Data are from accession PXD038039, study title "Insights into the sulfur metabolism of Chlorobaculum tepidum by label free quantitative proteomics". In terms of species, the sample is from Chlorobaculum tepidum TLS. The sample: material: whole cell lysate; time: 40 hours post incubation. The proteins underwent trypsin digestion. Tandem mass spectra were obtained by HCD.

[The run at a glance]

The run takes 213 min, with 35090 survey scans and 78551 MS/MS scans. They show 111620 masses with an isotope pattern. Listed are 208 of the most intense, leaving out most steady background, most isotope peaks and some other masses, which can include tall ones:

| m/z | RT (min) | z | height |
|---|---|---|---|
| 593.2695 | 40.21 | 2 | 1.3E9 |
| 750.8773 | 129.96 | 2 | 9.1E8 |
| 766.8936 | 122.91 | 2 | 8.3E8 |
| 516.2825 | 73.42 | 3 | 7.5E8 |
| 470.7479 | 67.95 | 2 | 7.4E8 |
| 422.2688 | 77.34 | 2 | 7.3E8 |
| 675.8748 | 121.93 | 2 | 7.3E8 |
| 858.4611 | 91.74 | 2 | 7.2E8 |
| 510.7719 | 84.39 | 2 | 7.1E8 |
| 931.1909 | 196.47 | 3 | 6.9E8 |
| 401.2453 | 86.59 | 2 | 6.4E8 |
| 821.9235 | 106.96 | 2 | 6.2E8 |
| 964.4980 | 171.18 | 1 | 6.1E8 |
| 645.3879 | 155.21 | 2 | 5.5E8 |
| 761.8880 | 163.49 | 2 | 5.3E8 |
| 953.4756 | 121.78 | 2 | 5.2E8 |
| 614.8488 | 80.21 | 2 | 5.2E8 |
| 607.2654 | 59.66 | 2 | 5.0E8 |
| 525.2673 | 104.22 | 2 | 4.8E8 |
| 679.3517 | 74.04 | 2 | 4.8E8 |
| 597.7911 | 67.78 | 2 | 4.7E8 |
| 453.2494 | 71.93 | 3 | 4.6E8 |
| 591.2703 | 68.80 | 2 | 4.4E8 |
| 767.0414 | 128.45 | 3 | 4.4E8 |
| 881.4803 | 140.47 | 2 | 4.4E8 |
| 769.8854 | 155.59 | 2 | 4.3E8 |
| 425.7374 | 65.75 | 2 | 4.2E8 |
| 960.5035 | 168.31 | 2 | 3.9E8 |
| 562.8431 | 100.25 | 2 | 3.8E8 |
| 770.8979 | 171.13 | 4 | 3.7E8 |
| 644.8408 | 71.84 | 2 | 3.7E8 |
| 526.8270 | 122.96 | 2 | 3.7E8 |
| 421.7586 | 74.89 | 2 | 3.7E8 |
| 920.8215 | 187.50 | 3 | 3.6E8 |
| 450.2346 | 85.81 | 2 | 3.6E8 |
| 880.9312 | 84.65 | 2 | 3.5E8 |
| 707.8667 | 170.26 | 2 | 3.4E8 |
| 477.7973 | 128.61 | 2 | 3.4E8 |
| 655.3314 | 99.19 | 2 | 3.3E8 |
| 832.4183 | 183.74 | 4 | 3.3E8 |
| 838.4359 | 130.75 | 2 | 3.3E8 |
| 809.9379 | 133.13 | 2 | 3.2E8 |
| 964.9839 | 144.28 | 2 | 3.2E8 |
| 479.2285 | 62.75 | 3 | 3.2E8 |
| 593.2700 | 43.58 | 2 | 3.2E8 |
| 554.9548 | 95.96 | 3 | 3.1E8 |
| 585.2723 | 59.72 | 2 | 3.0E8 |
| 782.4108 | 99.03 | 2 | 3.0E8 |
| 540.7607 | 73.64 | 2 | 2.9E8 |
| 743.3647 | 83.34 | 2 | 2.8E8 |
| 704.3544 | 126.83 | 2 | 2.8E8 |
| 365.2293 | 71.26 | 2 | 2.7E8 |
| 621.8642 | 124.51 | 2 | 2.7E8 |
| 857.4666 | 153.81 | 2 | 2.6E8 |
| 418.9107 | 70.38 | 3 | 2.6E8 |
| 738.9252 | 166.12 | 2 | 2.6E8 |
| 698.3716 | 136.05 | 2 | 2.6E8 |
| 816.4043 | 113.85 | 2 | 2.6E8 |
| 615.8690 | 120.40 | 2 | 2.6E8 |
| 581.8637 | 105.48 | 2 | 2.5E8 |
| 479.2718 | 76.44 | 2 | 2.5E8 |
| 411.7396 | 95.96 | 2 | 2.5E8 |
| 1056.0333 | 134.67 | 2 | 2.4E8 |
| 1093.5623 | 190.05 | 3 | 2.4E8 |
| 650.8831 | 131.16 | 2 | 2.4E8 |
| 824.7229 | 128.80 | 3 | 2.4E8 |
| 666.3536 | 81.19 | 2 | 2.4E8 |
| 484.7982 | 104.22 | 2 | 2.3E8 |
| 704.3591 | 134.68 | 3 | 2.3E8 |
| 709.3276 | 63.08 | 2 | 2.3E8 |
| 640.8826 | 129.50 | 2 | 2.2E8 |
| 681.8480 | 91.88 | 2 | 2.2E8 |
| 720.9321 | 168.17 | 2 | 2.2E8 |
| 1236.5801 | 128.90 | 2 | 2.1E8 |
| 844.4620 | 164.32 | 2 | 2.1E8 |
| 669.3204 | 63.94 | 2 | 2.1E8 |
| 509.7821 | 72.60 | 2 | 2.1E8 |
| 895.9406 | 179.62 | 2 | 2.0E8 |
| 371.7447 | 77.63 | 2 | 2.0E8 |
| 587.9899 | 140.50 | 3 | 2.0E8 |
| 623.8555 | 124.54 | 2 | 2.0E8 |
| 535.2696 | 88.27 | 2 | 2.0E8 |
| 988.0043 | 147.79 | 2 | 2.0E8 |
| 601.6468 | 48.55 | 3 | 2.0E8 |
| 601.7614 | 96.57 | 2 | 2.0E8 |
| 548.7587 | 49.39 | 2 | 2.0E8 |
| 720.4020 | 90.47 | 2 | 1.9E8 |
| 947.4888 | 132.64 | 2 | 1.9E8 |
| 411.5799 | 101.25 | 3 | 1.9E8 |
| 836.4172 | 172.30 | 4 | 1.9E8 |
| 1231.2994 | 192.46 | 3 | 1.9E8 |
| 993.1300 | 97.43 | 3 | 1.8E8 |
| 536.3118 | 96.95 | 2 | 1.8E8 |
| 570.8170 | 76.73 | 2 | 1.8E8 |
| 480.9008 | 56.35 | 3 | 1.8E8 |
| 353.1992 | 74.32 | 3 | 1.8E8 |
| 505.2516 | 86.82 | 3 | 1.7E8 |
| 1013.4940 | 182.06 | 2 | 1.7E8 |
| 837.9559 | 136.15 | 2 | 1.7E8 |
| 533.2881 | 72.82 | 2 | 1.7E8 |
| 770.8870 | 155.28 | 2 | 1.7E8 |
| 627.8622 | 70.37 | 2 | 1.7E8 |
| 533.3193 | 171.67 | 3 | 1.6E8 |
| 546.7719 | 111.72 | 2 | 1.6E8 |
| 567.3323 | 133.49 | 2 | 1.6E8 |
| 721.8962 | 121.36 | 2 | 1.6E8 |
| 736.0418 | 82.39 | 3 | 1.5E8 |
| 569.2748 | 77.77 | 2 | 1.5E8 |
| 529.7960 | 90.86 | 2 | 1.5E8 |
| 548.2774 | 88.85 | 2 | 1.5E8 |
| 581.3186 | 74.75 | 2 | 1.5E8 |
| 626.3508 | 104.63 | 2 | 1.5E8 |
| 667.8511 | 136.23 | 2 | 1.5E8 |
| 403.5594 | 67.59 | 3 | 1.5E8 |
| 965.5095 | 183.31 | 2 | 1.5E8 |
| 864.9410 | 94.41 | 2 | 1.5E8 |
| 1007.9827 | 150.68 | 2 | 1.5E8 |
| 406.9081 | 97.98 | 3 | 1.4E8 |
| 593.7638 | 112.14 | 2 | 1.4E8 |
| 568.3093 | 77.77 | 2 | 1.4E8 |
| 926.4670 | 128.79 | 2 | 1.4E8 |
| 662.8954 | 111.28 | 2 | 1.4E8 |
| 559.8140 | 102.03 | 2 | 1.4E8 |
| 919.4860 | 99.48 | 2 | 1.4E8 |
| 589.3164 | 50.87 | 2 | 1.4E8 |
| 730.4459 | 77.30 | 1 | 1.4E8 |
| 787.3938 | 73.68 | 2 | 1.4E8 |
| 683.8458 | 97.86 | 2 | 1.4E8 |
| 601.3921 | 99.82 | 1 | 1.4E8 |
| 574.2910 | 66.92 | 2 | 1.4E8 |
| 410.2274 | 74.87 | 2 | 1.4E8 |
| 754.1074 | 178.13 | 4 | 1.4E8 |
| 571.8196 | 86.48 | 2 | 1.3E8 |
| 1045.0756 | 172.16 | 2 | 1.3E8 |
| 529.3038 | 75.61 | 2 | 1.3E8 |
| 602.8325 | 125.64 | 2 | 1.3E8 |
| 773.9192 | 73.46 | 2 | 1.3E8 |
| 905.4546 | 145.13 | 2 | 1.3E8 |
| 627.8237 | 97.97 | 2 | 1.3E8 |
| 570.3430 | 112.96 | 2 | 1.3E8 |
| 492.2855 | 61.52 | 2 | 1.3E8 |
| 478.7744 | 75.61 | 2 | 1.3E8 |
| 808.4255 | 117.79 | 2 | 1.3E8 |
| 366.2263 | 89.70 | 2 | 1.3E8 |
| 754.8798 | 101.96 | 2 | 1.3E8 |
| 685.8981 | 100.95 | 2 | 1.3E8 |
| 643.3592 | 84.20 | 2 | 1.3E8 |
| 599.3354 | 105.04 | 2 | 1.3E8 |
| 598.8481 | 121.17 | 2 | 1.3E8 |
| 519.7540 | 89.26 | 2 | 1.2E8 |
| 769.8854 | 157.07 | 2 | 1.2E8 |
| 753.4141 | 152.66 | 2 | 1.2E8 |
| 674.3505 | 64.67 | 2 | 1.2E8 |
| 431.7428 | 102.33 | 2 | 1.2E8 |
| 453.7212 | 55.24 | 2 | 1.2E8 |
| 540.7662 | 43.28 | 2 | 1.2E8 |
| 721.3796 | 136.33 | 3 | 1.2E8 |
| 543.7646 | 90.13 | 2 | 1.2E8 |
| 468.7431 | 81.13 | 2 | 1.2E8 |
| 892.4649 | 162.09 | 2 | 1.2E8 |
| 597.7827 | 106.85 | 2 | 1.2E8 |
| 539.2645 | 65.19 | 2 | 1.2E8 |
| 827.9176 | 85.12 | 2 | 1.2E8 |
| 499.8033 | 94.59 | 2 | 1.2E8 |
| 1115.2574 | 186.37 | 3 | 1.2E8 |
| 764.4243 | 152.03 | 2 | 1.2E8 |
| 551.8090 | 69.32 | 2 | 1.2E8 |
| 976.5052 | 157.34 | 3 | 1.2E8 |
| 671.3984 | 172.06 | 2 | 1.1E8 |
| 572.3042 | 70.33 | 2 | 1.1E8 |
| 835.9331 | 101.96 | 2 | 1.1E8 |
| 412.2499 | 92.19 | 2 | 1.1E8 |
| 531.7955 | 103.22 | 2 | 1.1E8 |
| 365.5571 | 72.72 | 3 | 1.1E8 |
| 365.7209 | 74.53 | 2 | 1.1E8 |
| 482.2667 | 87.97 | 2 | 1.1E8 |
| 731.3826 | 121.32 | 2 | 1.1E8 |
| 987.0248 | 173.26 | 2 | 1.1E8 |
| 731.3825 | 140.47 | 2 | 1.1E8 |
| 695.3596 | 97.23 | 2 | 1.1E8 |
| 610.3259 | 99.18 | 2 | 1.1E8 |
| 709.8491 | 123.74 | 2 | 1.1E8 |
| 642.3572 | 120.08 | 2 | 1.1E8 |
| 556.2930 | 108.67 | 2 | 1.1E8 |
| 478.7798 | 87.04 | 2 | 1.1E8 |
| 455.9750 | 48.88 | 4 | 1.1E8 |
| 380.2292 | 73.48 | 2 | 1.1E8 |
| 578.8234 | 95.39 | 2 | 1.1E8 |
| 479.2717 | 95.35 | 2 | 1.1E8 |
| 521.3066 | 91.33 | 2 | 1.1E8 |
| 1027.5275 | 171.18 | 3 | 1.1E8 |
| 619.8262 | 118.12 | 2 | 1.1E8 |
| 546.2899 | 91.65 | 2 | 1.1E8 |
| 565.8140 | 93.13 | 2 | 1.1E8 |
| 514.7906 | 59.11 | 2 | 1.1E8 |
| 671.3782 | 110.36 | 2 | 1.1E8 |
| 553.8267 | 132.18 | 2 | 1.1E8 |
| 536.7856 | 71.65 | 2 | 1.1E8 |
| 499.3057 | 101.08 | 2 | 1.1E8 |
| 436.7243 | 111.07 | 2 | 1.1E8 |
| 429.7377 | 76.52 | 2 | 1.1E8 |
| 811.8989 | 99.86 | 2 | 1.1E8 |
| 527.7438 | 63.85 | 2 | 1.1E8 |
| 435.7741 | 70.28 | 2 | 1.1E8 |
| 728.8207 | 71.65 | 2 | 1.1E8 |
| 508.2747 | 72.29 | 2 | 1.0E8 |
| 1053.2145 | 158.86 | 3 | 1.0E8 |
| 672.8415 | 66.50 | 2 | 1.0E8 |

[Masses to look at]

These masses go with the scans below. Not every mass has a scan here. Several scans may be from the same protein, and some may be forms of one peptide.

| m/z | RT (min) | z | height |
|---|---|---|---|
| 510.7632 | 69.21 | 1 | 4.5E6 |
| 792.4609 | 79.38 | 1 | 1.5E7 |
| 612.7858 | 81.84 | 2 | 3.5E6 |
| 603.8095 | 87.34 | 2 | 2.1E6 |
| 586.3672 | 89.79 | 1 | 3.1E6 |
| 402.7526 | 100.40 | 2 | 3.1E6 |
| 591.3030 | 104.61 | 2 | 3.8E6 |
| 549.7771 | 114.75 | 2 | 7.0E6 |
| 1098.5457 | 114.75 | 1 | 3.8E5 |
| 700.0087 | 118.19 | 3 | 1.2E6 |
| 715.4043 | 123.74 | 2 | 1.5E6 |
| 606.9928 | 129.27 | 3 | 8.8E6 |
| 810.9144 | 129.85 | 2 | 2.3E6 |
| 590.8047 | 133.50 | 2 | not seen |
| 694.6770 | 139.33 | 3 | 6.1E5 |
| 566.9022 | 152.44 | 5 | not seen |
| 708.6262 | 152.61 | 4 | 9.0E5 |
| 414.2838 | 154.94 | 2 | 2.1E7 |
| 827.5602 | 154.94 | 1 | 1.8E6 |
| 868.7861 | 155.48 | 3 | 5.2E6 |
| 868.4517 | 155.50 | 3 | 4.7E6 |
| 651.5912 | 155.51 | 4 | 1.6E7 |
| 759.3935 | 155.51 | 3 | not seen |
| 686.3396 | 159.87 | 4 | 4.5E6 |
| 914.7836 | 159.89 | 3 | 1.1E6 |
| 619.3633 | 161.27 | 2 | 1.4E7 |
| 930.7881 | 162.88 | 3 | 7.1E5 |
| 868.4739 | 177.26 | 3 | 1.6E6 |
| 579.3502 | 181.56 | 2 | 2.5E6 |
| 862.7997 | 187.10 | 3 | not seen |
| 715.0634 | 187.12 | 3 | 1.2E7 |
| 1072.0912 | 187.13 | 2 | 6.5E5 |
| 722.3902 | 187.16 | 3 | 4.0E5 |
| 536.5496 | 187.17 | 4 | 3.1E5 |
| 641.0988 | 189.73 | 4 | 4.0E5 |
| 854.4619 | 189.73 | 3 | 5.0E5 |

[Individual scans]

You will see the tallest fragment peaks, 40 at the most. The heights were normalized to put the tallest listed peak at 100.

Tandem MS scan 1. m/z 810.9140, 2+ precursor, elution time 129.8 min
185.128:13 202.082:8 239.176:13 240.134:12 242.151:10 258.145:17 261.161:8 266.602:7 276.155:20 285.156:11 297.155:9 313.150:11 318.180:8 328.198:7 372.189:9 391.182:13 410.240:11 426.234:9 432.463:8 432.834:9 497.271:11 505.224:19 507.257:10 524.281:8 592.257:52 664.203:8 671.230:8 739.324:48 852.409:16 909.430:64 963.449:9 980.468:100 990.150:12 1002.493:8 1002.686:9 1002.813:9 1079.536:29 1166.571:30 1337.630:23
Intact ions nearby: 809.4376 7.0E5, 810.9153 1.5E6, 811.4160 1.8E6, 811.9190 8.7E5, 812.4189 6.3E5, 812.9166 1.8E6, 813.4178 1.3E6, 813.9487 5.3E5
Peptide: VALGNSVAGLFSNDEK
Confidence in the match: secure
Competing matches: none in contention
Source protein: Probable cytosol aminopeptidase (pepA, Q8KD74)
Explained peaks: 276.155: y(2) +EK; 391.182: y(3) +D; 505.224: y(4) +N; 592.257: y(5) +S; 739.324: y(6) +F; 852.409: y(7) +L; 909.430: y(8) +G; 980.468: y(9) +A; 1079.536: y(10) +V; 1166.571: y(11) +S; 1337.630: y(13) +GN; 258.145: y(2)-H2O; 963.449: y(9)-NH3; 524.281: b(6)-H2O; 185.128: internal AL; 202.082: internal NS; 242.151: internal ALG; 261.161: internal LF; 285.156: internal LGN; 318.180: internal GLF; 372.189: internal LGNS

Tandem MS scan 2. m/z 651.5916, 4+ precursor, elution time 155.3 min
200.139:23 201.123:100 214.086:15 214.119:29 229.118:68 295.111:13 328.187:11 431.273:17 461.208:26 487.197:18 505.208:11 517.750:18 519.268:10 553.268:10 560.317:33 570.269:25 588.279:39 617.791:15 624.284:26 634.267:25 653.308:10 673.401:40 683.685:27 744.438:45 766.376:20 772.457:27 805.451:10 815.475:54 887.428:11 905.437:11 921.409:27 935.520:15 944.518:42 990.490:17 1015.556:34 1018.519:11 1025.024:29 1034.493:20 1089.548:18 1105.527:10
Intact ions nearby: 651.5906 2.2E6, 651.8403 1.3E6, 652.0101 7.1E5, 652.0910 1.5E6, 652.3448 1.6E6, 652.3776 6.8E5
Peptide: DLVNLPGNHLSAEDLAEAAIEAGKR
Confidence in the match: probable
Competing matches: none in contention
Source protein: Probable cytosol aminopeptidase (pepA, Q8KD74)
Explained peaks: 431.273: y(4); 560.317: y(5) +E; 673.401: y(6) +I; 744.438: y(7) +A; 815.475: y(8) +A; 944.518: y(9) +E; 1015.556: y(10) +A; 1025.024: y(20)++; 683.685: y(20)+++; 229.118: b(2) +DL; 328.187: b(3) +V; 201.123: a(2); 214.119: internal VN; 519.268: internal PGNHL

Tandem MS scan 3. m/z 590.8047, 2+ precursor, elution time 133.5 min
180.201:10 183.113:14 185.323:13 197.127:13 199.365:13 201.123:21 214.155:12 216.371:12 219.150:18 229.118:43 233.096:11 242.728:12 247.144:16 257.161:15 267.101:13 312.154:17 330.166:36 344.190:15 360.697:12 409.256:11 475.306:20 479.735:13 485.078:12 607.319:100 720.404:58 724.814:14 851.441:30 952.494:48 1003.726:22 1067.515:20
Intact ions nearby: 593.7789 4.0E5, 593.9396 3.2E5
Peptide: LDTMLGEFVR
Confidence in the match: secure
Competing matches: none in contention
Source protein: Calcineurin-like phosphoesterase domain-containing protein (CT1595, Q8KC31)
Explained peaks: 607.319: y(5); 720.404: y(6) +L; 851.441: y(7) +M; 952.494: y(8) +T; 1067.515: y(9) +D; 229.118: b(2) +LD; 330.166: b(3) +T; 257.161: y(2)-NH3; 312.154: b(3)-H2O; 201.123: a(2); 219.150: internal FV-CO; 233.096: internal TM; 247.144: internal FV

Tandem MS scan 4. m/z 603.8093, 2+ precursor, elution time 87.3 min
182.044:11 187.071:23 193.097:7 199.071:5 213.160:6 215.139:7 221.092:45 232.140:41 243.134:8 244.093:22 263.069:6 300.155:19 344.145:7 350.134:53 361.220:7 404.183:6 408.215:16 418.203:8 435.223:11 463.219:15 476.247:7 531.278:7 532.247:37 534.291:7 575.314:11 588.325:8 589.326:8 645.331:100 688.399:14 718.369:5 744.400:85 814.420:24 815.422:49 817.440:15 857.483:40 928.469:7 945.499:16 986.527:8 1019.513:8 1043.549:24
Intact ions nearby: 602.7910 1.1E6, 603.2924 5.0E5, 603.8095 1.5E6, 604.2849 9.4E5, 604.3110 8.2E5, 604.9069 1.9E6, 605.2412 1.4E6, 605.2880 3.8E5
Peptide: YGELVINADGR
Confidence in the match: secure
Competing matches: none in contention
Source protein: Calcineurin-like phosphoesterase domain-containing protein (CT1595, Q8KC31)
Explained peaks: 232.140: y(2) +GR; 418.203: y(4) +AD; 532.247: y(5) +N; 645.331: y(6) +I; 744.400: y(7) +V; 857.483: y(8) +L; 986.527: y(9) +E; 1043.549: y(10) +G; 221.092: b(2) +YG; 350.134: b(3) +E; 463.219: b(4) +L; 193.097: a(2); 435.223: a(4); 187.071: internal GE; 213.160: internal LV; 215.139: internal EL-CO; 243.134: internal EL; 244.093: internal ADG; 300.155: internal GEL
Likely co-fragmented peptide: DM[Oxidation]QELVDSVR (2+, m/z 604.28): 263.069: b(2); 361.220: y(3); 476.247: y(4); 575.314: y(5); 688.399: y(6); 817.440: y(7); 945.499: y(8)

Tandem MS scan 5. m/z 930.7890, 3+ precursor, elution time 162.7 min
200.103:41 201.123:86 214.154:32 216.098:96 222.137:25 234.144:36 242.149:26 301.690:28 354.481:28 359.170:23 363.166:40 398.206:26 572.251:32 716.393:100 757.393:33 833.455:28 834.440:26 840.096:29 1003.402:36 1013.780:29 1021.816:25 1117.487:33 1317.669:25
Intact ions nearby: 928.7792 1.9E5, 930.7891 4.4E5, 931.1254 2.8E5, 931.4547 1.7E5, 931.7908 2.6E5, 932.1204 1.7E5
Peptide: unknown

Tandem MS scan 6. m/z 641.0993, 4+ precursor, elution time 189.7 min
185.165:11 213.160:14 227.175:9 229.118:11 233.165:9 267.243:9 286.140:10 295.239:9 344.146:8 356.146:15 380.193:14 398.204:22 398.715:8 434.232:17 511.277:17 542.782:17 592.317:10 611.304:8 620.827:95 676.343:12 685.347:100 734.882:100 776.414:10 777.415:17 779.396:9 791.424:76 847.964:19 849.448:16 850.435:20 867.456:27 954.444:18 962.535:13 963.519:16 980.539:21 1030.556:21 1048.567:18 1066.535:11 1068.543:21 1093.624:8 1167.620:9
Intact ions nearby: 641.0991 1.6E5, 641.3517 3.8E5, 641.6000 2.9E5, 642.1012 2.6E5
Peptide: QKPEELAAILVEGVLSGAYRFDR
Confidence in the match: probable
Competing matches: none in contention
Source protein: Probable cytosol aminopeptidase (pepA, Q8KD74)
Explained peaks: 542.782: y(9)++; 592.317: y(10)++ +V; 620.827: y(11)++ +G; 685.347: y(12)++ +E; 734.882: y(13)++ +V; 791.424: y(14)++ +L; 847.964: y(15)++ +I; 398.715: b(7)++; 867.456: b(8) +A; 434.232: b(8)++; 980.539: b(9) +I; 1093.624: b(10) +L; 954.444: y(8)-NH3; 1066.535: y(9)-H2O; 676.343: y(12)-H2O++; 779.396: b(7)-NH3; 849.448: b(8)-H2O; 850.435: b(8)-NH3; 962.535: b(9)-H2O; 963.519: b(9)-NH3; 185.165: internal LV-CO; 213.160: internal LV; 227.175: internal IL; 229.118: internal VE; 286.140: internal VEG; 356.146: internal PEE; 611.304: internal PEELAA

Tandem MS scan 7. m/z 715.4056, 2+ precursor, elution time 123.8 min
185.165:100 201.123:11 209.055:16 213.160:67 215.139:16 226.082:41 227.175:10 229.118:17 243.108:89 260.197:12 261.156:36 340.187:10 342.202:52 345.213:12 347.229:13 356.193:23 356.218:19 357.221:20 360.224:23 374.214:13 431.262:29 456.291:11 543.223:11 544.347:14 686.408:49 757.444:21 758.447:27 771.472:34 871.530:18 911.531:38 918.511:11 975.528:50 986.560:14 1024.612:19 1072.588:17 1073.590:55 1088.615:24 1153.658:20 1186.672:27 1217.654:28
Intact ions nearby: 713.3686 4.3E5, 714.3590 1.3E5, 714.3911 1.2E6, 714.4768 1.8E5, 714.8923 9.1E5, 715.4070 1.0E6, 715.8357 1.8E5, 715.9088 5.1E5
Peptide: IVELGM[Oxidation]GGLLAVNK
Confidence in the match: secure
Competing matches: none in contention
Source protein: Probable cytosol aminopeptidase (pepA, Q8KD74)
Explained peaks: 261.156: y(2) +NK; 360.224: y(3) +V; 431.262: y(4) +A; 544.347: y(5) +L; 771.472: y(8) +GGL; 918.511: y(9) +M[Oxidation]; 975.528: y(10) +G; 1088.615: y(11) +L; 1217.654: y(12) +E; 213.160: b(2) +IV; 342.202: b(3) +E; 911.531: y(10)-CH4SO; 1024.612: y(11)-CH4SO; 1153.658: y(12)-CH4SO; 185.165: a(2); 201.123: internal VE-CO; 227.175: internal LL; 229.118: internal VE
Likely co-fragmented peptide: NQISDIAPLESLK (2+, m/z 714.39): 243.108: b(2); 260.197: y(2); 347.229: y(3); 356.193: b(3); 686.408: y(6); 757.444: y(7); 1072.588: y(10)

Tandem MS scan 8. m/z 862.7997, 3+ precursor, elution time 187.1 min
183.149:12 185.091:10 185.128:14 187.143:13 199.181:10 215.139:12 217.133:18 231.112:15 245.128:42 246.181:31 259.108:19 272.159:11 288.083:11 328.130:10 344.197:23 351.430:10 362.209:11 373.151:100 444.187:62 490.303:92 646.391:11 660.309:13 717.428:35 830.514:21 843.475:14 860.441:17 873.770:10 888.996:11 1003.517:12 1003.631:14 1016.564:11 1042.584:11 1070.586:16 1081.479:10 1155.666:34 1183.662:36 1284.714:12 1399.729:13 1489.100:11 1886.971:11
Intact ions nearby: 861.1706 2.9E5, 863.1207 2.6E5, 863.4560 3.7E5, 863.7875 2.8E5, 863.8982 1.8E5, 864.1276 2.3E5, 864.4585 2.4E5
Peptide: [Gln->pyro-Glu]-QFNAIFRPLITDNGDALAGVPFVK
Confidence in the match: secure
Competing matches: none in contention
Source protein: Calcineurin-like phosphoesterase domain-containing protein (CT1595, Q8KC31)
Explained peaks: 246.181: y(2) +VK; 490.303: y(4) +PF; 646.391: y(6) +GV; 717.428: y(7) +A; 830.514: y(8) +L; 259.108: b(2) +[Gln->pyro-Glu]-QF; 373.151: b(3) +N; 444.187: b(4) +A; 860.441: b(7) +IFR; 1070.586: b(9) +PL; 1183.662: b(10) +I; 1284.714: b(11) +T; 1399.729: b(12) +D; 231.112: a(2); 1042.584: a(9); 1155.666: a(10); 185.128: internal AI; 187.143: internal IT-CO; 215.139: internal IT; 217.133: internal PF-CO; 245.128: internal PF; 344.197: internal VPF

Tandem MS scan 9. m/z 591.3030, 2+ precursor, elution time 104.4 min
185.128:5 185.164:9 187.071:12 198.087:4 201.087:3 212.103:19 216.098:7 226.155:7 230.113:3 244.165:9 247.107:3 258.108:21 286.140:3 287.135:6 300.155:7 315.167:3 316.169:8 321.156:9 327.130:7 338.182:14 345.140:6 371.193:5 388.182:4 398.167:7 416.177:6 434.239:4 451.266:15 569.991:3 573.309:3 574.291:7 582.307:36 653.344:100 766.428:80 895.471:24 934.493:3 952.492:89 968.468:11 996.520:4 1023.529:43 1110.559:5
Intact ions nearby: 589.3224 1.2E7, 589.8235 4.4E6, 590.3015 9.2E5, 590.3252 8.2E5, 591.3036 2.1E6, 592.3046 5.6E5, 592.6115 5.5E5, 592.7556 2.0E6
Peptide: ASAGEIAMLYR
Confidence in the match: secure
Competing matches: none in contention
Source protein: Probable cytosol aminopeptidase (pepA, Q8KD74)
Explained peaks: 338.182: y(2) +YR; 451.266: y(3) +L; 582.307: y(4) +M; 653.344: y(5) +A; 766.428: y(6) +I; 895.471: y(7) +E; 952.492: y(8) +G; 1023.529: y(9) +A; 1110.559: y(10) +S; 230.113: b(3) +ASA; 287.135: b(4) +G; 416.177: b(5) +E; 321.156: y(2)-NH3; 434.239: y(3)-NH3; 212.103: b(3)-H2O; 398.167: b(5)-H2O; 388.182: a(5); 185.128: internal IA; 187.071: internal GE; 198.087: internal SAG-H2O; 216.098: internal SAG; 258.108: internal AGE; 300.155: internal GEI; 316.169: internal IAM; 345.140: internal SAGE; 371.193: internal AGEI

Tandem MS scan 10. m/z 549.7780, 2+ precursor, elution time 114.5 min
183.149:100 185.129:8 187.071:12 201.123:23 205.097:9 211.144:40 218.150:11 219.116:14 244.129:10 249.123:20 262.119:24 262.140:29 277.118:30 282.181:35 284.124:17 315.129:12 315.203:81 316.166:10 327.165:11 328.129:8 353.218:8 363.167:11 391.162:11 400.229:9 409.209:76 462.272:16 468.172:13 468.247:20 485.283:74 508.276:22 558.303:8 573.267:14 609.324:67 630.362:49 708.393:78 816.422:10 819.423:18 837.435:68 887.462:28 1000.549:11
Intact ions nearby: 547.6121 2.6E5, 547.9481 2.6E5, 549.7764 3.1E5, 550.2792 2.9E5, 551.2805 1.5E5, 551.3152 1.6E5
Peptide: GGFEVTVFDK
Confidence in the match: secure
Competing matches: none in contention
Source protein: Probable cytosol aminopeptidase (pepA, Q8KD74)
Explained peaks: 262.140: y(2) +DK; 409.209: y(3) +F; 508.276: y(4) +V; 609.324: y(5) +T; 708.393: y(6) +V; 837.435: y(7) +E; 262.119: b(3) +GGF; 391.162: b(4) +E; 244.129: y(2)-H2O; 819.423: y(7)-H2O; 573.267: b(6)-H2O; 363.167: a(4)

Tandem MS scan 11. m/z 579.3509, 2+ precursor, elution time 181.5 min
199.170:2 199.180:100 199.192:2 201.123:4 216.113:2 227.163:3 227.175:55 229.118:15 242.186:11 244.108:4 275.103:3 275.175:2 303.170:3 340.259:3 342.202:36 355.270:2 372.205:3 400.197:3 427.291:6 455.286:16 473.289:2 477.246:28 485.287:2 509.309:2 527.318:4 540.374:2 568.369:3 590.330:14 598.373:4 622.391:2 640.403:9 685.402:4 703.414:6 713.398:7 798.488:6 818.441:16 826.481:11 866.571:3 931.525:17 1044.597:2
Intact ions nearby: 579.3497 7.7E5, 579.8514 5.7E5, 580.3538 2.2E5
Peptide: LLLDLLKGWS
Confidence in the match: secure
Competing matches: none in contention
Source protein: Probable cytosol aminopeptidase (pepA, Q8KD74)
Explained peaks: 477.246: y(4); 590.330: y(5) +L; 703.414: y(6) +L; 818.441: y(7) +D; 931.525: y(8) +L; 227.175: b(2) +LL; 340.259: b(3) +L; 455.286: b(4) +D; 568.369: b(5) +L; 866.571: b(8) +LKG; 685.402: y(6)-H2O; 199.180: a(2); 427.291: a(4); 540.374: a(5); 201.123: internal LD-CO; 216.113: internal GW-CO; 229.118: internal LD; 242.186: internal LK; 244.108: internal GW; 342.202: internal LLD; 355.270: internal LLK; 372.205: internal KGW; 485.287: internal LKGW

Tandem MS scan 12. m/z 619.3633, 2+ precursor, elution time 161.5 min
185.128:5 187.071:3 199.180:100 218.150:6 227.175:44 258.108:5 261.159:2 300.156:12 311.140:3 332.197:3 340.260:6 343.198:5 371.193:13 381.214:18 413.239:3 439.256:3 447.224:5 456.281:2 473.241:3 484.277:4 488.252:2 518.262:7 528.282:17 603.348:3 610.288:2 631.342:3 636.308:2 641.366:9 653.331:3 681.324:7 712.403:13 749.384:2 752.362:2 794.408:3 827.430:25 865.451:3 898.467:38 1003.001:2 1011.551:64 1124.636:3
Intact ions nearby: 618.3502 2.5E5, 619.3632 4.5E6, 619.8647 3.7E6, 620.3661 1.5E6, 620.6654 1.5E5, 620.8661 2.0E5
Peptide: LILADALFYAK
Confidence in the match: secure
Competing matches: none in contention
Source protein: Probable cytosol aminopeptidase (pepA, Q8KD74)
Explained peaks: 218.150: y(2) +AK; 381.214: y(3) +Y; 528.282: y(4) +F; 641.366: y(5) +L; 712.403: y(6) +A; 827.430: y(7) +D; 898.467: y(8) +A; 1011.551: y(9) +L; 1124.636: y(10) +I; 227.175: b(2) +LI; 340.260: b(3) +L; 199.180: a(2); 185.128: internal LA; 187.071: internal AD; 258.108: internal ADA; 261.159: internal LF; 300.156: internal LAD; 311.140: internal FY; 332.197: internal ALF; 371.193: internal LADA; 413.239: internal ILAD; 447.224: internal DALF

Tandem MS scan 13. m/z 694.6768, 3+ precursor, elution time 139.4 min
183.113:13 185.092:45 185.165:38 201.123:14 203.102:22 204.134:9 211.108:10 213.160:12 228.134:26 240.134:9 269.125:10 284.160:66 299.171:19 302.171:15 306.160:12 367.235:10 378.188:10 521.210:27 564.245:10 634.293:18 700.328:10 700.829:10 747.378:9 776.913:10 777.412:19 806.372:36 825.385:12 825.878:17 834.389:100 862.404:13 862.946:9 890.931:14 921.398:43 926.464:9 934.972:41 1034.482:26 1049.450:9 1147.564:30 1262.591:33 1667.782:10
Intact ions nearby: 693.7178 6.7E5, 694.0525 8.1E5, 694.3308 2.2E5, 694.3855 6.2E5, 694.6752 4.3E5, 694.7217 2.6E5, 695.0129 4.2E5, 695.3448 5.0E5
Peptide: TTVIPGNHDLIDLEEEMR
Confidence in the match: secure
Competing matches: none in contention
Source protein: Calcineurin-like phosphoesterase domain-containing protein (CT1595, Q8KC31)
Explained peaks: 306.160: y(2) +MR; 564.245: y(4) +EE; 806.372: y(6) +LE; 921.398: y(7) +D; 1034.482: y(8) +I; 1147.564: y(9) +L; 1262.591: y(10) +D; 700.328: y(11)++ +H; 1667.782: y(14) +PGN; 834.389: y(14)++; 890.931: y(15)++ +I; 203.102: b(2) +TT; 302.171: b(3) +V; 825.385: y(14)-H2O++; 825.878: y(14)-NH3++; 185.092: b(2)-H2O; 284.160: b(3)-H2O; 183.113: internal TV-H2O; 185.165: internal VI-CO; 201.123: internal TV; 213.160: internal VI; 269.125: internal PGN; 367.235: internal VIPG; 521.210: internal PGNHD; 634.293: internal PGNHDL; 700.829: y(11)++ iso1

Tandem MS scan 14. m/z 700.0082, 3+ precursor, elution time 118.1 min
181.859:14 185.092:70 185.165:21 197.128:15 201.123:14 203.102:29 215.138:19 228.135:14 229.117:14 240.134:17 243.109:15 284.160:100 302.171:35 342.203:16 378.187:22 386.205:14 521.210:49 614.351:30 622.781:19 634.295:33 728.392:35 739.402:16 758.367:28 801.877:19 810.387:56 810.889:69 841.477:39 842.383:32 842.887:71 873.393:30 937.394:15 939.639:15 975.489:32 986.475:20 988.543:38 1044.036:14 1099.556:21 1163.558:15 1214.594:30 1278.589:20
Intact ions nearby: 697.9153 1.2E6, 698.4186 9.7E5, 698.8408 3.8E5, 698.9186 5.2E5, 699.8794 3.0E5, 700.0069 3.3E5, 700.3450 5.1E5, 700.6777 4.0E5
Compared with scan 13, this peptide measures about 15.99 Da heavier. Shared peaks include that scan's b(2) and b(3). Moved by the same mass, divided by the ion's charge: scan 13's y(7) to 937.394, y(9) to 1163.558, y(10) to 1278.589, y(14)++ to 842.383.
Peptide: TTVIPGNHDLIDLEEEM[Oxidation]R
Confidence in the match: probable
Competing matches: none in contention
Source protein: Calcineurin-like phosphoesterase domain-containing protein (CT1595, Q8KC31)
Explained peaks: 937.394: y(7); 1163.558: y(9) +LI; 1278.589: y(10) +D; 842.383: y(14)++; 203.102: b(2) +TT; 302.171: b(3) +V; 758.367: y(6)-CH4SO; 873.393: y(7)-CH4SO; 986.475: y(8)-CH4SO; 1099.556: y(9)-CH4SO; 1214.594: y(10)-CH4SO; 810.387: y(14)-CH4SO++; 185.092: b(2)-H2O; 284.160: b(3)-H2O; 342.203: internal DLI; 521.210: internal PGNHD; 634.295: internal PGNHDL; 810.889: y(14)-CH4SO++ iso1
Likely co-fragmented peptide: IGNGAFINPLEQK (2+, m/z 700.88): 614.351: y(5); 728.392: y(6); 841.477: y(7); 988.543: y(8)

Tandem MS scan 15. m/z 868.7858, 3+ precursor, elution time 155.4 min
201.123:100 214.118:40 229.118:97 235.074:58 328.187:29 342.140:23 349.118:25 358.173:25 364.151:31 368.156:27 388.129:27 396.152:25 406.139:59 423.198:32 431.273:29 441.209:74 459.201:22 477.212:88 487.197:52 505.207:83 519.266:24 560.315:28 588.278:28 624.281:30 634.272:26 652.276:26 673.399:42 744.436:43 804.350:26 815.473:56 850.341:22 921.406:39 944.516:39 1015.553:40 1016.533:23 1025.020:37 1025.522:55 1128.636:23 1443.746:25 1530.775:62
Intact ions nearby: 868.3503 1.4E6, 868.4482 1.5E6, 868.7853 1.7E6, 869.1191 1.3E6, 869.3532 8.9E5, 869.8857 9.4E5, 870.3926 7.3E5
Peptide: DLVNLPGNHLSAEDLAEAAIEAGKR at M+1
Confidence in the match: secure
Competing matches: none in contention
Source protein: Probable cytosol aminopeptidase (pepA, Q8KD74)
Explained peaks: 431.273: y(4); 560.315: y(5) +E; 673.399: y(6) +I; 744.436: y(7) +A; 815.473: y(8) +A; 944.516: y(9) +E; 1015.553: y(10) +A; 1128.636: y(11) +L; 1443.746: y(14) +AED; 1530.775: y(15) +S; 1025.020: y(20)++; 229.118: b(2) +DL; 328.187: b(3) +V; 201.123: a(2); 519.266: internal PGNHL; 1025.522: y(20)++ iso1

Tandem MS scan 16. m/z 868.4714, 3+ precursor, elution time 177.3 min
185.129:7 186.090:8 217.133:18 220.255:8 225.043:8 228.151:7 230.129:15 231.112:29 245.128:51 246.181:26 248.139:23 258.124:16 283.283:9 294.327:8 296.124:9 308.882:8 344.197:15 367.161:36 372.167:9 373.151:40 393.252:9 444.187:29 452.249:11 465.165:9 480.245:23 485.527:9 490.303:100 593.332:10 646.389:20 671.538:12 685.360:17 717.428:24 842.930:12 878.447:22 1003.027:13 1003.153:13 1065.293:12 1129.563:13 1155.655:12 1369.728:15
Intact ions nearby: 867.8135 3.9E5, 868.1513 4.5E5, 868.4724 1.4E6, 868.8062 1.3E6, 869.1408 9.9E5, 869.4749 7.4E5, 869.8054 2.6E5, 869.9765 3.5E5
Compared with scan 8, the neutral mass is about 17.02 Da heavier. The peaks in common include scan 8's y(2), y(4), y(6) and y(7).
Peptide: QFNAIFRPLITDNGDALAGVPFVK
Confidence in the match: uncertain
Competing matches: none in contention
Source protein: Calcineurin-like phosphoesterase domain-containing protein (CT1595, Q8KC31), if the peptide is right
Explained peaks: 246.181: y(2) +VK; 393.252: y(3) +F; 490.303: y(4) +P; 646.389: y(6) +GV; 717.428: y(7) +A; 258.124: b(2)-H2O; 372.167: b(3)-H2O; 373.151: b(3)-NH3; 444.187: b(4)-NH3; 842.930: b(15)-H2O++; 878.447: b(16)-H2O++; 248.139: a(2); 185.129: internal AI; 217.133: internal PF-CO; 245.128: internal PF; 344.197: internal VPF

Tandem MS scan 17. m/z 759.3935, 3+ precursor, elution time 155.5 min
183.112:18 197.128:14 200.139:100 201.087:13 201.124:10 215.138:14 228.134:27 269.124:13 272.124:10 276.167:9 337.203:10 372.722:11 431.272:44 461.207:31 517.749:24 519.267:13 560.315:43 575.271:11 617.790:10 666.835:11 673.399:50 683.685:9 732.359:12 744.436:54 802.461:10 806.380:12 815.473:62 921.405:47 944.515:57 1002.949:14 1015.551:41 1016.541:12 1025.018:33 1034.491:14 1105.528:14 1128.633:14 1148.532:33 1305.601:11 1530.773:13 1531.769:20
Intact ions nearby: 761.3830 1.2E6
Against scan 2, the neutral mass is about 327.18 Da lighter. Recurring here: that scan's y(5), y(6), y(7), y(8), y(9), y(10), y(20)++ and y(20)+++.
Peptide: NLPGNHLSAEDLAEAAIEAGKR
Confidence in the match: probable
Competing matches: none in contention
Source protein: Probable cytosol aminopeptidase (pepA, Q8KD74)
Explained peaks: 431.272: y(4); 560.315: y(5) +E; 673.399: y(6) +I; 337.203: y(6)++; 744.436: y(7) +A; 372.722: y(7)++; 815.473: y(8) +A; 944.515: y(9) +E; 1015.551: y(10) +A; 1128.633: y(11) +L; 1530.773: y(15); 1025.018: y(20)++; 683.685: y(20)+++; 228.134: b(2) +NL; 1148.532: b(11); 666.835: b(13)++ +LA; 200.139: a(2); 183.112: internal LS-H2O; 201.087: internal AE; 201.124: internal LS; 269.124: internal PGN; 272.124: internal AEA; 519.267: internal PGNHL; 1531.769: y(15) iso1

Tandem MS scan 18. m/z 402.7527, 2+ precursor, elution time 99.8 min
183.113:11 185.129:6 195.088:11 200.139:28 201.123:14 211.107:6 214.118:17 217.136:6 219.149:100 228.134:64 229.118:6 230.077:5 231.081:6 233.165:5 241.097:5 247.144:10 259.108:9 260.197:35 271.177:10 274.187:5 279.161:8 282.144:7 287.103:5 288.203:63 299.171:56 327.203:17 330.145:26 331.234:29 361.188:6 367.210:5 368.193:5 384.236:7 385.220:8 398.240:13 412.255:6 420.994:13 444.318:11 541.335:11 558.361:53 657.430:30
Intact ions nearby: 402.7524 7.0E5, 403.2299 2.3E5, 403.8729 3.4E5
Peptide: FVNLALK
Confidence in the match: secure
Competing matches: none in contention
Source protein: Calcineurin-like phosphoesterase domain-containing protein (CT1595, Q8KC31)
Explained peaks: 260.197: y(2) +LK; 331.234: y(3) +A; 444.318: y(4) +L; 558.361: y(5) +N; 657.430: y(6) +V; 247.144: b(2) +FV; 361.188: b(3) +N; 541.335: y(5)-NH3; 219.149: a(2); 299.171: internal NLA; 327.203: internal VNL; 398.240: internal VNLA; 412.255: internal NLAL

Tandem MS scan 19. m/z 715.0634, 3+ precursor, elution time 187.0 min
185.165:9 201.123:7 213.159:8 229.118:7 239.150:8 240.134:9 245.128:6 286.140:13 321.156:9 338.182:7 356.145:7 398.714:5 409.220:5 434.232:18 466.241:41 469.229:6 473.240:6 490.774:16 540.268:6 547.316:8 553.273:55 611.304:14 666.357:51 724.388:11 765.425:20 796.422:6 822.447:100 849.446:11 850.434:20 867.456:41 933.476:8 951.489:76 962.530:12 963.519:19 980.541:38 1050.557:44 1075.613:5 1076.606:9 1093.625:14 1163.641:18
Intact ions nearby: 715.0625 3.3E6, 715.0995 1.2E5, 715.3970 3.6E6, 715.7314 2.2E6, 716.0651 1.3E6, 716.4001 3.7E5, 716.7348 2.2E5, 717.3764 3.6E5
Relative to scan 6, this peptide measures about 418.20 Da lighter. The peaks in common include scan 6's b(7)++, b(8), b(8)++, b(9) and b(10).
Peptide: QKPEELAAILVEGVLSGAYR
Confidence in the match: secure
Competing matches: none in contention
Source protein: Probable cytosol aminopeptidase (pepA, Q8KD74)
Explained peaks: 338.182: y(2) +YR; 409.220: y(3) +A; 466.241: y(4) +G; 553.273: y(5) +S; 666.357: y(6) +L; 765.425: y(7) +V; 822.447: y(8) +G; 951.489: y(9) +E; 1050.557: y(10) +V; 1163.641: y(11) +L; 796.422: b(7); 398.714: b(7)++; 867.456: b(8) +A; 434.232: b(8)++; 980.541: b(9) +I; 490.774: b(9)++; 1093.625: b(10) +L; 547.316: b(10)++; 321.156: y(2)-NH3; 933.476: y(9)-H2O; 239.150: b(2)-H2O; 240.134: b(2)-NH3; 849.446: b(8)-H2O; 850.434: b(8)-NH3; 962.530: b(9)-H2O; 963.519: b(9)-NH3; 1075.613: b(10)-H2O; 1076.606: b(10)-NH3; 185.165: internal LV-CO; 201.123: internal LS; 213.159: internal LV; 229.118: internal VE; 286.140: internal VEG; 356.145: internal PEE; 469.229: internal PEEL; 540.268: internal PEELA; 611.304: internal PEELAA

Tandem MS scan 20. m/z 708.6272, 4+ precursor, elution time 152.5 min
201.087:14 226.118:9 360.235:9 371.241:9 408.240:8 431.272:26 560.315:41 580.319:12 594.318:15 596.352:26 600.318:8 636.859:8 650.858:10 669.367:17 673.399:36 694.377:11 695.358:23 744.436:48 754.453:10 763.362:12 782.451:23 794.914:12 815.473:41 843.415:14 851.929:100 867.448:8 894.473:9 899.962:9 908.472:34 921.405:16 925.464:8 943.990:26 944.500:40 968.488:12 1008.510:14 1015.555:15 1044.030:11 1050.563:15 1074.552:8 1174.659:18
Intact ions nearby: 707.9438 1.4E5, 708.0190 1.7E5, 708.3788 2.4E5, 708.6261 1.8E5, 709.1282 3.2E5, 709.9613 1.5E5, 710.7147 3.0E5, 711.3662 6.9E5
Peptide: ARDLVNLPGNHLSAEDLAEAAIEAGKR at M+1
Confidence in the match: secure
Competing matches: none in contention
Source protein: Probable cytosol aminopeptidase (pepA, Q8KD74)
Explained peaks: 360.235: y(3) +GKR; 431.272: y(4) +A; 560.315: y(5) +E; 673.399: y(6) +I; 744.436: y(7) +A; 815.473: y(8) +A; 408.240: y(8)++; 1015.555: y(10) +AE; 669.367: b(6); 782.451: b(7) +L; 1050.563: b(10) +PGN; 594.318: b(11)++ +H; 650.858: b(12)++ +L; 694.377: b(13)++ +S; 851.929: b(16)++ +AED; 908.472: b(17)++ +L; 943.990: b(18)++ +A; 1008.510: b(19)++ +E; 1044.030: b(20)++ +A; 899.962: b(17)-NH3++; 754.453: a(7); 201.087: internal AE; 944.500: b(18)++ iso1

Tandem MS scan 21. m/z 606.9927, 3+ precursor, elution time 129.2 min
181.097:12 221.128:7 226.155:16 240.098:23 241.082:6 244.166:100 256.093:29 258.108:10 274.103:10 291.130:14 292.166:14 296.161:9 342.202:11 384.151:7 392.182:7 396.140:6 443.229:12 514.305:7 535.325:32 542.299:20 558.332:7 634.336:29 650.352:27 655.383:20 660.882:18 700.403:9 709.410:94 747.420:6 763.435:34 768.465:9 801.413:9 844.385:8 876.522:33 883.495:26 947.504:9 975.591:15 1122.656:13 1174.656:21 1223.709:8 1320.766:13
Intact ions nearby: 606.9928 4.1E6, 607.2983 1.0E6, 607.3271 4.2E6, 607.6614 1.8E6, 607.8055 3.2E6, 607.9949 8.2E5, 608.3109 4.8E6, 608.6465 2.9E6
Peptide: GSEQPPTFVILDYKPK
Confidence in the match: secure
Competing matches: none in contention
Source protein: Probable cytosol aminopeptidase (pepA, Q8KD74)
Explained peaks: 244.166: y(2) +PK; 535.325: y(4) +YK; 650.352: y(5) +D; 763.435: y(6) +L; 876.522: y(7) +I; 975.591: y(8) +V; 1122.656: y(9) +F; 1223.709: y(10) +T; 1320.766: y(11) +P; 660.882: y(11)++; 709.410: y(12)++ +P; 274.103: b(3) +GSE; 844.385: b(8); 226.155: y(2)-H2O; 700.403: y(12)-H2O++; 256.093: b(3)-H2O; 384.151: b(4)-H2O; 240.098: internal EQ-H2O; 258.108: internal EQ; 292.166: internal YK; 296.161: internal PPT; 342.202: internal ILD; 392.182: internal LDY; 443.229: internal PPTF; 542.299: internal PPTFV; 558.332: internal PTFVI; 655.383: internal PPTFVI

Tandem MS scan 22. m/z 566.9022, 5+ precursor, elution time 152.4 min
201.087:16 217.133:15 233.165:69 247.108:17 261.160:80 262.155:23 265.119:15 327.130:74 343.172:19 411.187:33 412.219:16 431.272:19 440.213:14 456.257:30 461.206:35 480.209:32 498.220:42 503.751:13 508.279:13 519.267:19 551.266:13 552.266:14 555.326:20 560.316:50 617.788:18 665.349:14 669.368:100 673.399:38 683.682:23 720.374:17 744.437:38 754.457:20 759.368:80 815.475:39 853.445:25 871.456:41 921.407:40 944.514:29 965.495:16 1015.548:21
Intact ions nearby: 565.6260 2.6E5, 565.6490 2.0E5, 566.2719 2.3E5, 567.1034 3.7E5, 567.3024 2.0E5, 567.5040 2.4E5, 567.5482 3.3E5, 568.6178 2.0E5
Against scan 2, this peptide measures about 227.14 Da heavier. The peaks in common include that scan's y(4), y(5), y(6), y(7), y(8), y(9), y(10) and y(20)+++. Moved by the same mass: scan 2's b(2) to 456.257 (b(4) here), b(3) to 555.326 (b(5) here).
Peptide: ARDLVNLPGNHLSAEDLAEAAIEAGKR
Confidence in the match: probable
Competing matches: none in contention
Source protein: Probable cytosol aminopeptidase (pepA, Q8KD74)
Explained peaks: 431.272: y(4); 560.316: y(5) +E; 673.399: y(6) +I; 744.437: y(7) +A; 815.475: y(8) +A; 944.514: y(9) +E; 1015.548: y(10) +A; 508.279: y(10)++; 683.682: y(20)+++; 343.172: b(3) +ARD; 456.257: b(4) +L; 555.326: b(5) +V; 669.368: b(6) +N; 519.267: internal PGNHL

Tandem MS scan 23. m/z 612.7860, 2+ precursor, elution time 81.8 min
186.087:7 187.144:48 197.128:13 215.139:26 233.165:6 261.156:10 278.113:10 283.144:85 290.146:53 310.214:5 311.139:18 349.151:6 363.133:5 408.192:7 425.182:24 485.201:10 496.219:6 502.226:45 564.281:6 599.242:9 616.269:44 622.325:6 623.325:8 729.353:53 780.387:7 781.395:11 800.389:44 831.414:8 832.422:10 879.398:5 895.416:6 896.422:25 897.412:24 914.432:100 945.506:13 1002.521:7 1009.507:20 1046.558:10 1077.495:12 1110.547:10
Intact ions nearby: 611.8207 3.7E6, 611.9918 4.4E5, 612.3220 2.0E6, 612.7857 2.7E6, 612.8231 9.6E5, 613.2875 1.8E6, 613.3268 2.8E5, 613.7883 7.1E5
Peptide: FYNALNPDDR
Confidence in the match: secure
Competing matches: none in contention
Source protein: Calcineurin-like phosphoesterase domain-containing protein (CT1595, Q8KC31)
Explained peaks: 290.146: y(2) +DR; 502.226: y(4) +PD; 616.269: y(5) +N; 729.353: y(6) +L; 800.389: y(7) +A; 914.432: y(8) +N; 1077.495: y(9) +Y; 311.139: b(2) +FY; 425.182: b(3) +N; 496.219: b(4) +A; 485.201: y(4)-NH3; 599.242: y(5)-NH3; 896.422: y(8)-H2O; 897.412: y(8)-NH3; 283.144: a(2); 186.087: internal NA; 278.113: internal YN; 349.151: internal YNA
Likely co-fragmented peptide: ITIDSATLM[Oxidation]NK (2+, m/z 611.82): 215.139: b(2); 261.156: y(2); 408.192: y(3); 622.325: y(5); 780.387: y(7); 895.416: y(8)

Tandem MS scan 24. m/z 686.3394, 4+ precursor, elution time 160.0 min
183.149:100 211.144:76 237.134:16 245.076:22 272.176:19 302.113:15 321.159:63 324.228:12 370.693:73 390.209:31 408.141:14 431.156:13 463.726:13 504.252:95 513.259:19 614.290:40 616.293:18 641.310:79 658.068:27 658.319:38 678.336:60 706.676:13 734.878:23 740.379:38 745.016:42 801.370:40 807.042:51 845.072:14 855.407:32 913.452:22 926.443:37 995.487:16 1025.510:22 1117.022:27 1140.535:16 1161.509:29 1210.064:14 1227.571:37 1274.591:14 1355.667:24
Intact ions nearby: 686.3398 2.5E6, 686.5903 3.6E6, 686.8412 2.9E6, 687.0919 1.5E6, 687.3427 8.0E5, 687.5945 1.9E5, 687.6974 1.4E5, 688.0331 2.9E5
Peptide: LPLWDEYDELIKSDVADVHNTGGR
Confidence in the match: secure
Competing matches: none in contention
Source protein: Probable cytosol aminopeptidase (pepA, Q8KD74)
Explained peaks: 390.209: y(4); 504.252: y(5) +N; 641.310: y(6) +H; 321.159: y(6)++; 740.379: y(7) +V; 370.693: y(7)++; 855.407: y(8) +D; 926.443: y(9) +A; 463.726: y(9)++; 1025.510: y(10) +V; 513.259: y(10)++; 1140.535: y(11) +D; 1227.571: y(12) +S; 614.290: y(12)++; 1355.667: y(13) +K; 678.336: y(13)++; 734.878: y(14)++ +I; 913.452: y(17)++ +DEL; 706.676: y(19)+++ +EY; 1117.022: y(20)++ +D; 745.016: y(20)+++; 1210.064: y(21)++ +W; 807.042: y(21)+++; 658.068: y(23)++++ +PL; 211.144: b(2) +LP; 324.228: b(3) +L; 1161.509: b(9); 1274.591: b(10) +L; 183.149: a(2); 237.134: internal VH; 245.076: internal DE; 302.113: internal WD; 408.141: internal DEY; 431.156: internal WDE; 658.319: y(23)++++ iso1

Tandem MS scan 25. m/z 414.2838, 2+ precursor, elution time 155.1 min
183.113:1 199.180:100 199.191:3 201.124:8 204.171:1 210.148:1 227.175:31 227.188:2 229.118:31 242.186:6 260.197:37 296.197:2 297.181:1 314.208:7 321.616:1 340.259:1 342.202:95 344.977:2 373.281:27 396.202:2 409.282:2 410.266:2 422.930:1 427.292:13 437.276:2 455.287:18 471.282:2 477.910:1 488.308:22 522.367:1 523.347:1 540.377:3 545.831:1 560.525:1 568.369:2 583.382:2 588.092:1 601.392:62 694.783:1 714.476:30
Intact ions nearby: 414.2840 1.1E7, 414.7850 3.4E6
Relative to scan 11, this peptide measures about 330.13 Da lighter. The peaks in common include that scan's b(2), b(3), b(4) and b(5). Moved by the same mass: that scan's y(5) to 260.197 (y(2) here), y(6) to 373.281 (y(3) here), y(7) to 488.308 (y(4) here), y(8) to 601.392 (y(5) here).
Peptide: LLLDLLK
Confidence in the match: secure
Competing matches: none in contention
Source protein: Probable cytosol aminopeptidase (pepA, Q8KD74)
Explained peaks: 260.197: y(2) +LK; 373.281: y(3) +L; 488.308: y(4) +D; 601.392: y(5) +L; 714.476: y(6) +L; 227.175: b(2) +LL; 340.259: b(3) +L; 455.287: b(4) +D; 568.369: b(5) +L; 242.186: y(2)-H2O; 471.282: y(4)-NH3; 583.382: y(5)-H2O; 437.276: b(4)-H2O; 199.180: a(2); 427.292: a(4); 540.377: a(5); 201.124: internal LD-CO; 229.118: internal LD; 342.202: internal LLD

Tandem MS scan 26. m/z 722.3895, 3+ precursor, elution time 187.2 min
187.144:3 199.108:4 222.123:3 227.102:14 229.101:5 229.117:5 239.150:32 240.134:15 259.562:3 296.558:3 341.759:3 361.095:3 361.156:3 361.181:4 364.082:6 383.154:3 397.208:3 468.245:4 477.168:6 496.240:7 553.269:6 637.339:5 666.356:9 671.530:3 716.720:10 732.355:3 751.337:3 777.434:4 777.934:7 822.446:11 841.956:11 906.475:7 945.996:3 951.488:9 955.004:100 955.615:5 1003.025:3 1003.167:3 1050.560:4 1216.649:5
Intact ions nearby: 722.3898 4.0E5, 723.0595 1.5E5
Peptide: QKPEELAAILVEGVLSGAYR with a sodium ion in place of a proton (+21.982 Da) (unlocalised)
Confidence in the match: uncertain
Competing matches: none in contention
Source protein: Probable cytosol aminopeptidase (pepA, Q8KD74), if the peptide is right
Explained peaks: 553.269: y(5); 666.356: y(6) +L; 822.446: y(8) +GV; 951.488: y(9) +E; 1050.560: y(10) +V; 841.956: y(16)++; 906.475: y(17)++ +E; 955.004: y(18)++ +P; 945.996: y(18)-H2O++; 239.150: b(2)-H2O; 240.134: b(2)-NH3; 716.720: prec-NH3+++; 199.108: internal PE-CO; 227.102: internal PE; 229.117: internal VE

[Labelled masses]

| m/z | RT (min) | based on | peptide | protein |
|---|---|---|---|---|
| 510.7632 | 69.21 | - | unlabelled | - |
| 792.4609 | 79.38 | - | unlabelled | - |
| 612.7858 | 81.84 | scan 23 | FYNALNPDDR | Calcineurin-like phosphoesterase domain-containing protein (Q8KC31) |
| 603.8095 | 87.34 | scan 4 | YGELVINADGR | Calcineurin-like phosphoesterase domain-containing protein (Q8KC31) |
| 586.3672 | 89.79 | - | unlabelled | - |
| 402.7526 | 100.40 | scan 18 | FVNLALK | Calcineurin-like phosphoesterase domain-containing protein (Q8KC31) |
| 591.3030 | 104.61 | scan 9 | ASAGEIAMLYR | pepA |
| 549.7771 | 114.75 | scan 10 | GGFEVTVFDK | pepA |
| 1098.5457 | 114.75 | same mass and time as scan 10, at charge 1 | GGFEVTVFDK | pepA |
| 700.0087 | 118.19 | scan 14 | TTVIPGNHDLIDLEEEM[Oxidation]R | Calcineurin-like phosphoesterase domain-containing protein (Q8KC31) |
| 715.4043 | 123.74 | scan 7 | IVELGM[Oxidation]GGLLAVNK | pepA |
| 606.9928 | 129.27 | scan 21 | GSEQPPTFVILDYKPK | pepA |
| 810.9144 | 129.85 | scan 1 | VALGNSVAGLFSNDEK | pepA |
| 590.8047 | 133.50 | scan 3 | LDTMLGEFVR | Calcineurin-like phosphoesterase domain-containing protein (Q8KC31) |
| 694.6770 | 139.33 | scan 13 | TTVIPGNHDLIDLEEEMR | Calcineurin-like phosphoesterase domain-containing protein (Q8KC31) |
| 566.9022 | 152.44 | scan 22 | ARDLVNLPGNHLSAEDLAEAAIEAGKR | pepA |
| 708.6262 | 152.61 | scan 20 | ARDLVNLPGNHLSAEDLAEAAIEAGKR at M+1 | pepA |
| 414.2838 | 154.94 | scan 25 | LLLDLLK | pepA |
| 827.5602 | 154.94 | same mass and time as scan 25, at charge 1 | LLLDLLK | pepA |
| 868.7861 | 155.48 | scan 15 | DLVNLPGNHLSAEDLAEAAIEAGKR at M+1 | pepA |
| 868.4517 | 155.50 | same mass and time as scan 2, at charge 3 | DLVNLPGNHLSAEDLAEAAIEAGKR | pepA |
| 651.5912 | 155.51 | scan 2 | DLVNLPGNHLSAEDLAEAAIEAGKR | pepA |
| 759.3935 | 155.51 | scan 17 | NLPGNHLSAEDLAEAAIEAGKR | pepA |
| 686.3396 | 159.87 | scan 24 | LPLWDEYDELIKSDVADVHNTGGR | pepA |
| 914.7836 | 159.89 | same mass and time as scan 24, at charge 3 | LPLWDEYDELIKSDVADVHNTGGR | pepA |
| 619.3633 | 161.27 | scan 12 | LILADALFYAK | pepA |
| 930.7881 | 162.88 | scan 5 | unlabelled | - |
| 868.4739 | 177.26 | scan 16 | QFNAIFRPLITDNGDALAGVPFVK (uncertain) | Calcineurin-like phosphoesterase domain-containing protein (Q8KC31), if the peptide is right |
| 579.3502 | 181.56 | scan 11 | LLLDLLKGWS | pepA |
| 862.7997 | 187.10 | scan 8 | [Gln->pyro-Glu]-QFNAIFRPLITDNGDALAGVPFVK | Calcineurin-like phosphoesterase domain-containing protein (Q8KC31) |
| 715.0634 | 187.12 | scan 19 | QKPEELAAILVEGVLSGAYR | pepA |
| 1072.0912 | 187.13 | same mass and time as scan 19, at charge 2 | QKPEELAAILVEGVLSGAYR | pepA |
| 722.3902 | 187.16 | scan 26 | QKPEELAAILVEGVLSGAYR and a sodium ion in place of a proton (+21.982 Da), position not fixed by the fragments (only a guess) | pepA, if the peptide is right |
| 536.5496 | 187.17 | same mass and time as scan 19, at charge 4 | QKPEELAAILVEGVLSGAYR | pepA |
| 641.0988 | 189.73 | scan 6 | QKPEELAAILVEGVLSGAYRFDR | pepA |
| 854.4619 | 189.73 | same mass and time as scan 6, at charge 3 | QKPEELAAILVEGVLSGAYRFDR | pepA |

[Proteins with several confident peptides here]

- Scans 1, 2, 6, 7, 9, 10, 11, 12, 15, 17, 19, 20, 21, 22, 24 and 25: 14 peptides of Probable cytosol aminopeptidase (pepA, Q8KD74). These scans cover residues 50-60, 119-141, 192-228, 231-260, 359-369, 389-404, 423-446 and 495-504 of its 504 residues. Scan 26 may belong here too.
- Scans 3, 4, 8, 13, 14, 18 and 23: 6 peptides of Calcineurin-like phosphoesterase domain-containing protein (CT1595, Q8KC31). These scans cover residues 29-38, 77-104, 116-139, 270-280 and 285-291 of its 292 residues. Scan 16 may belong here too.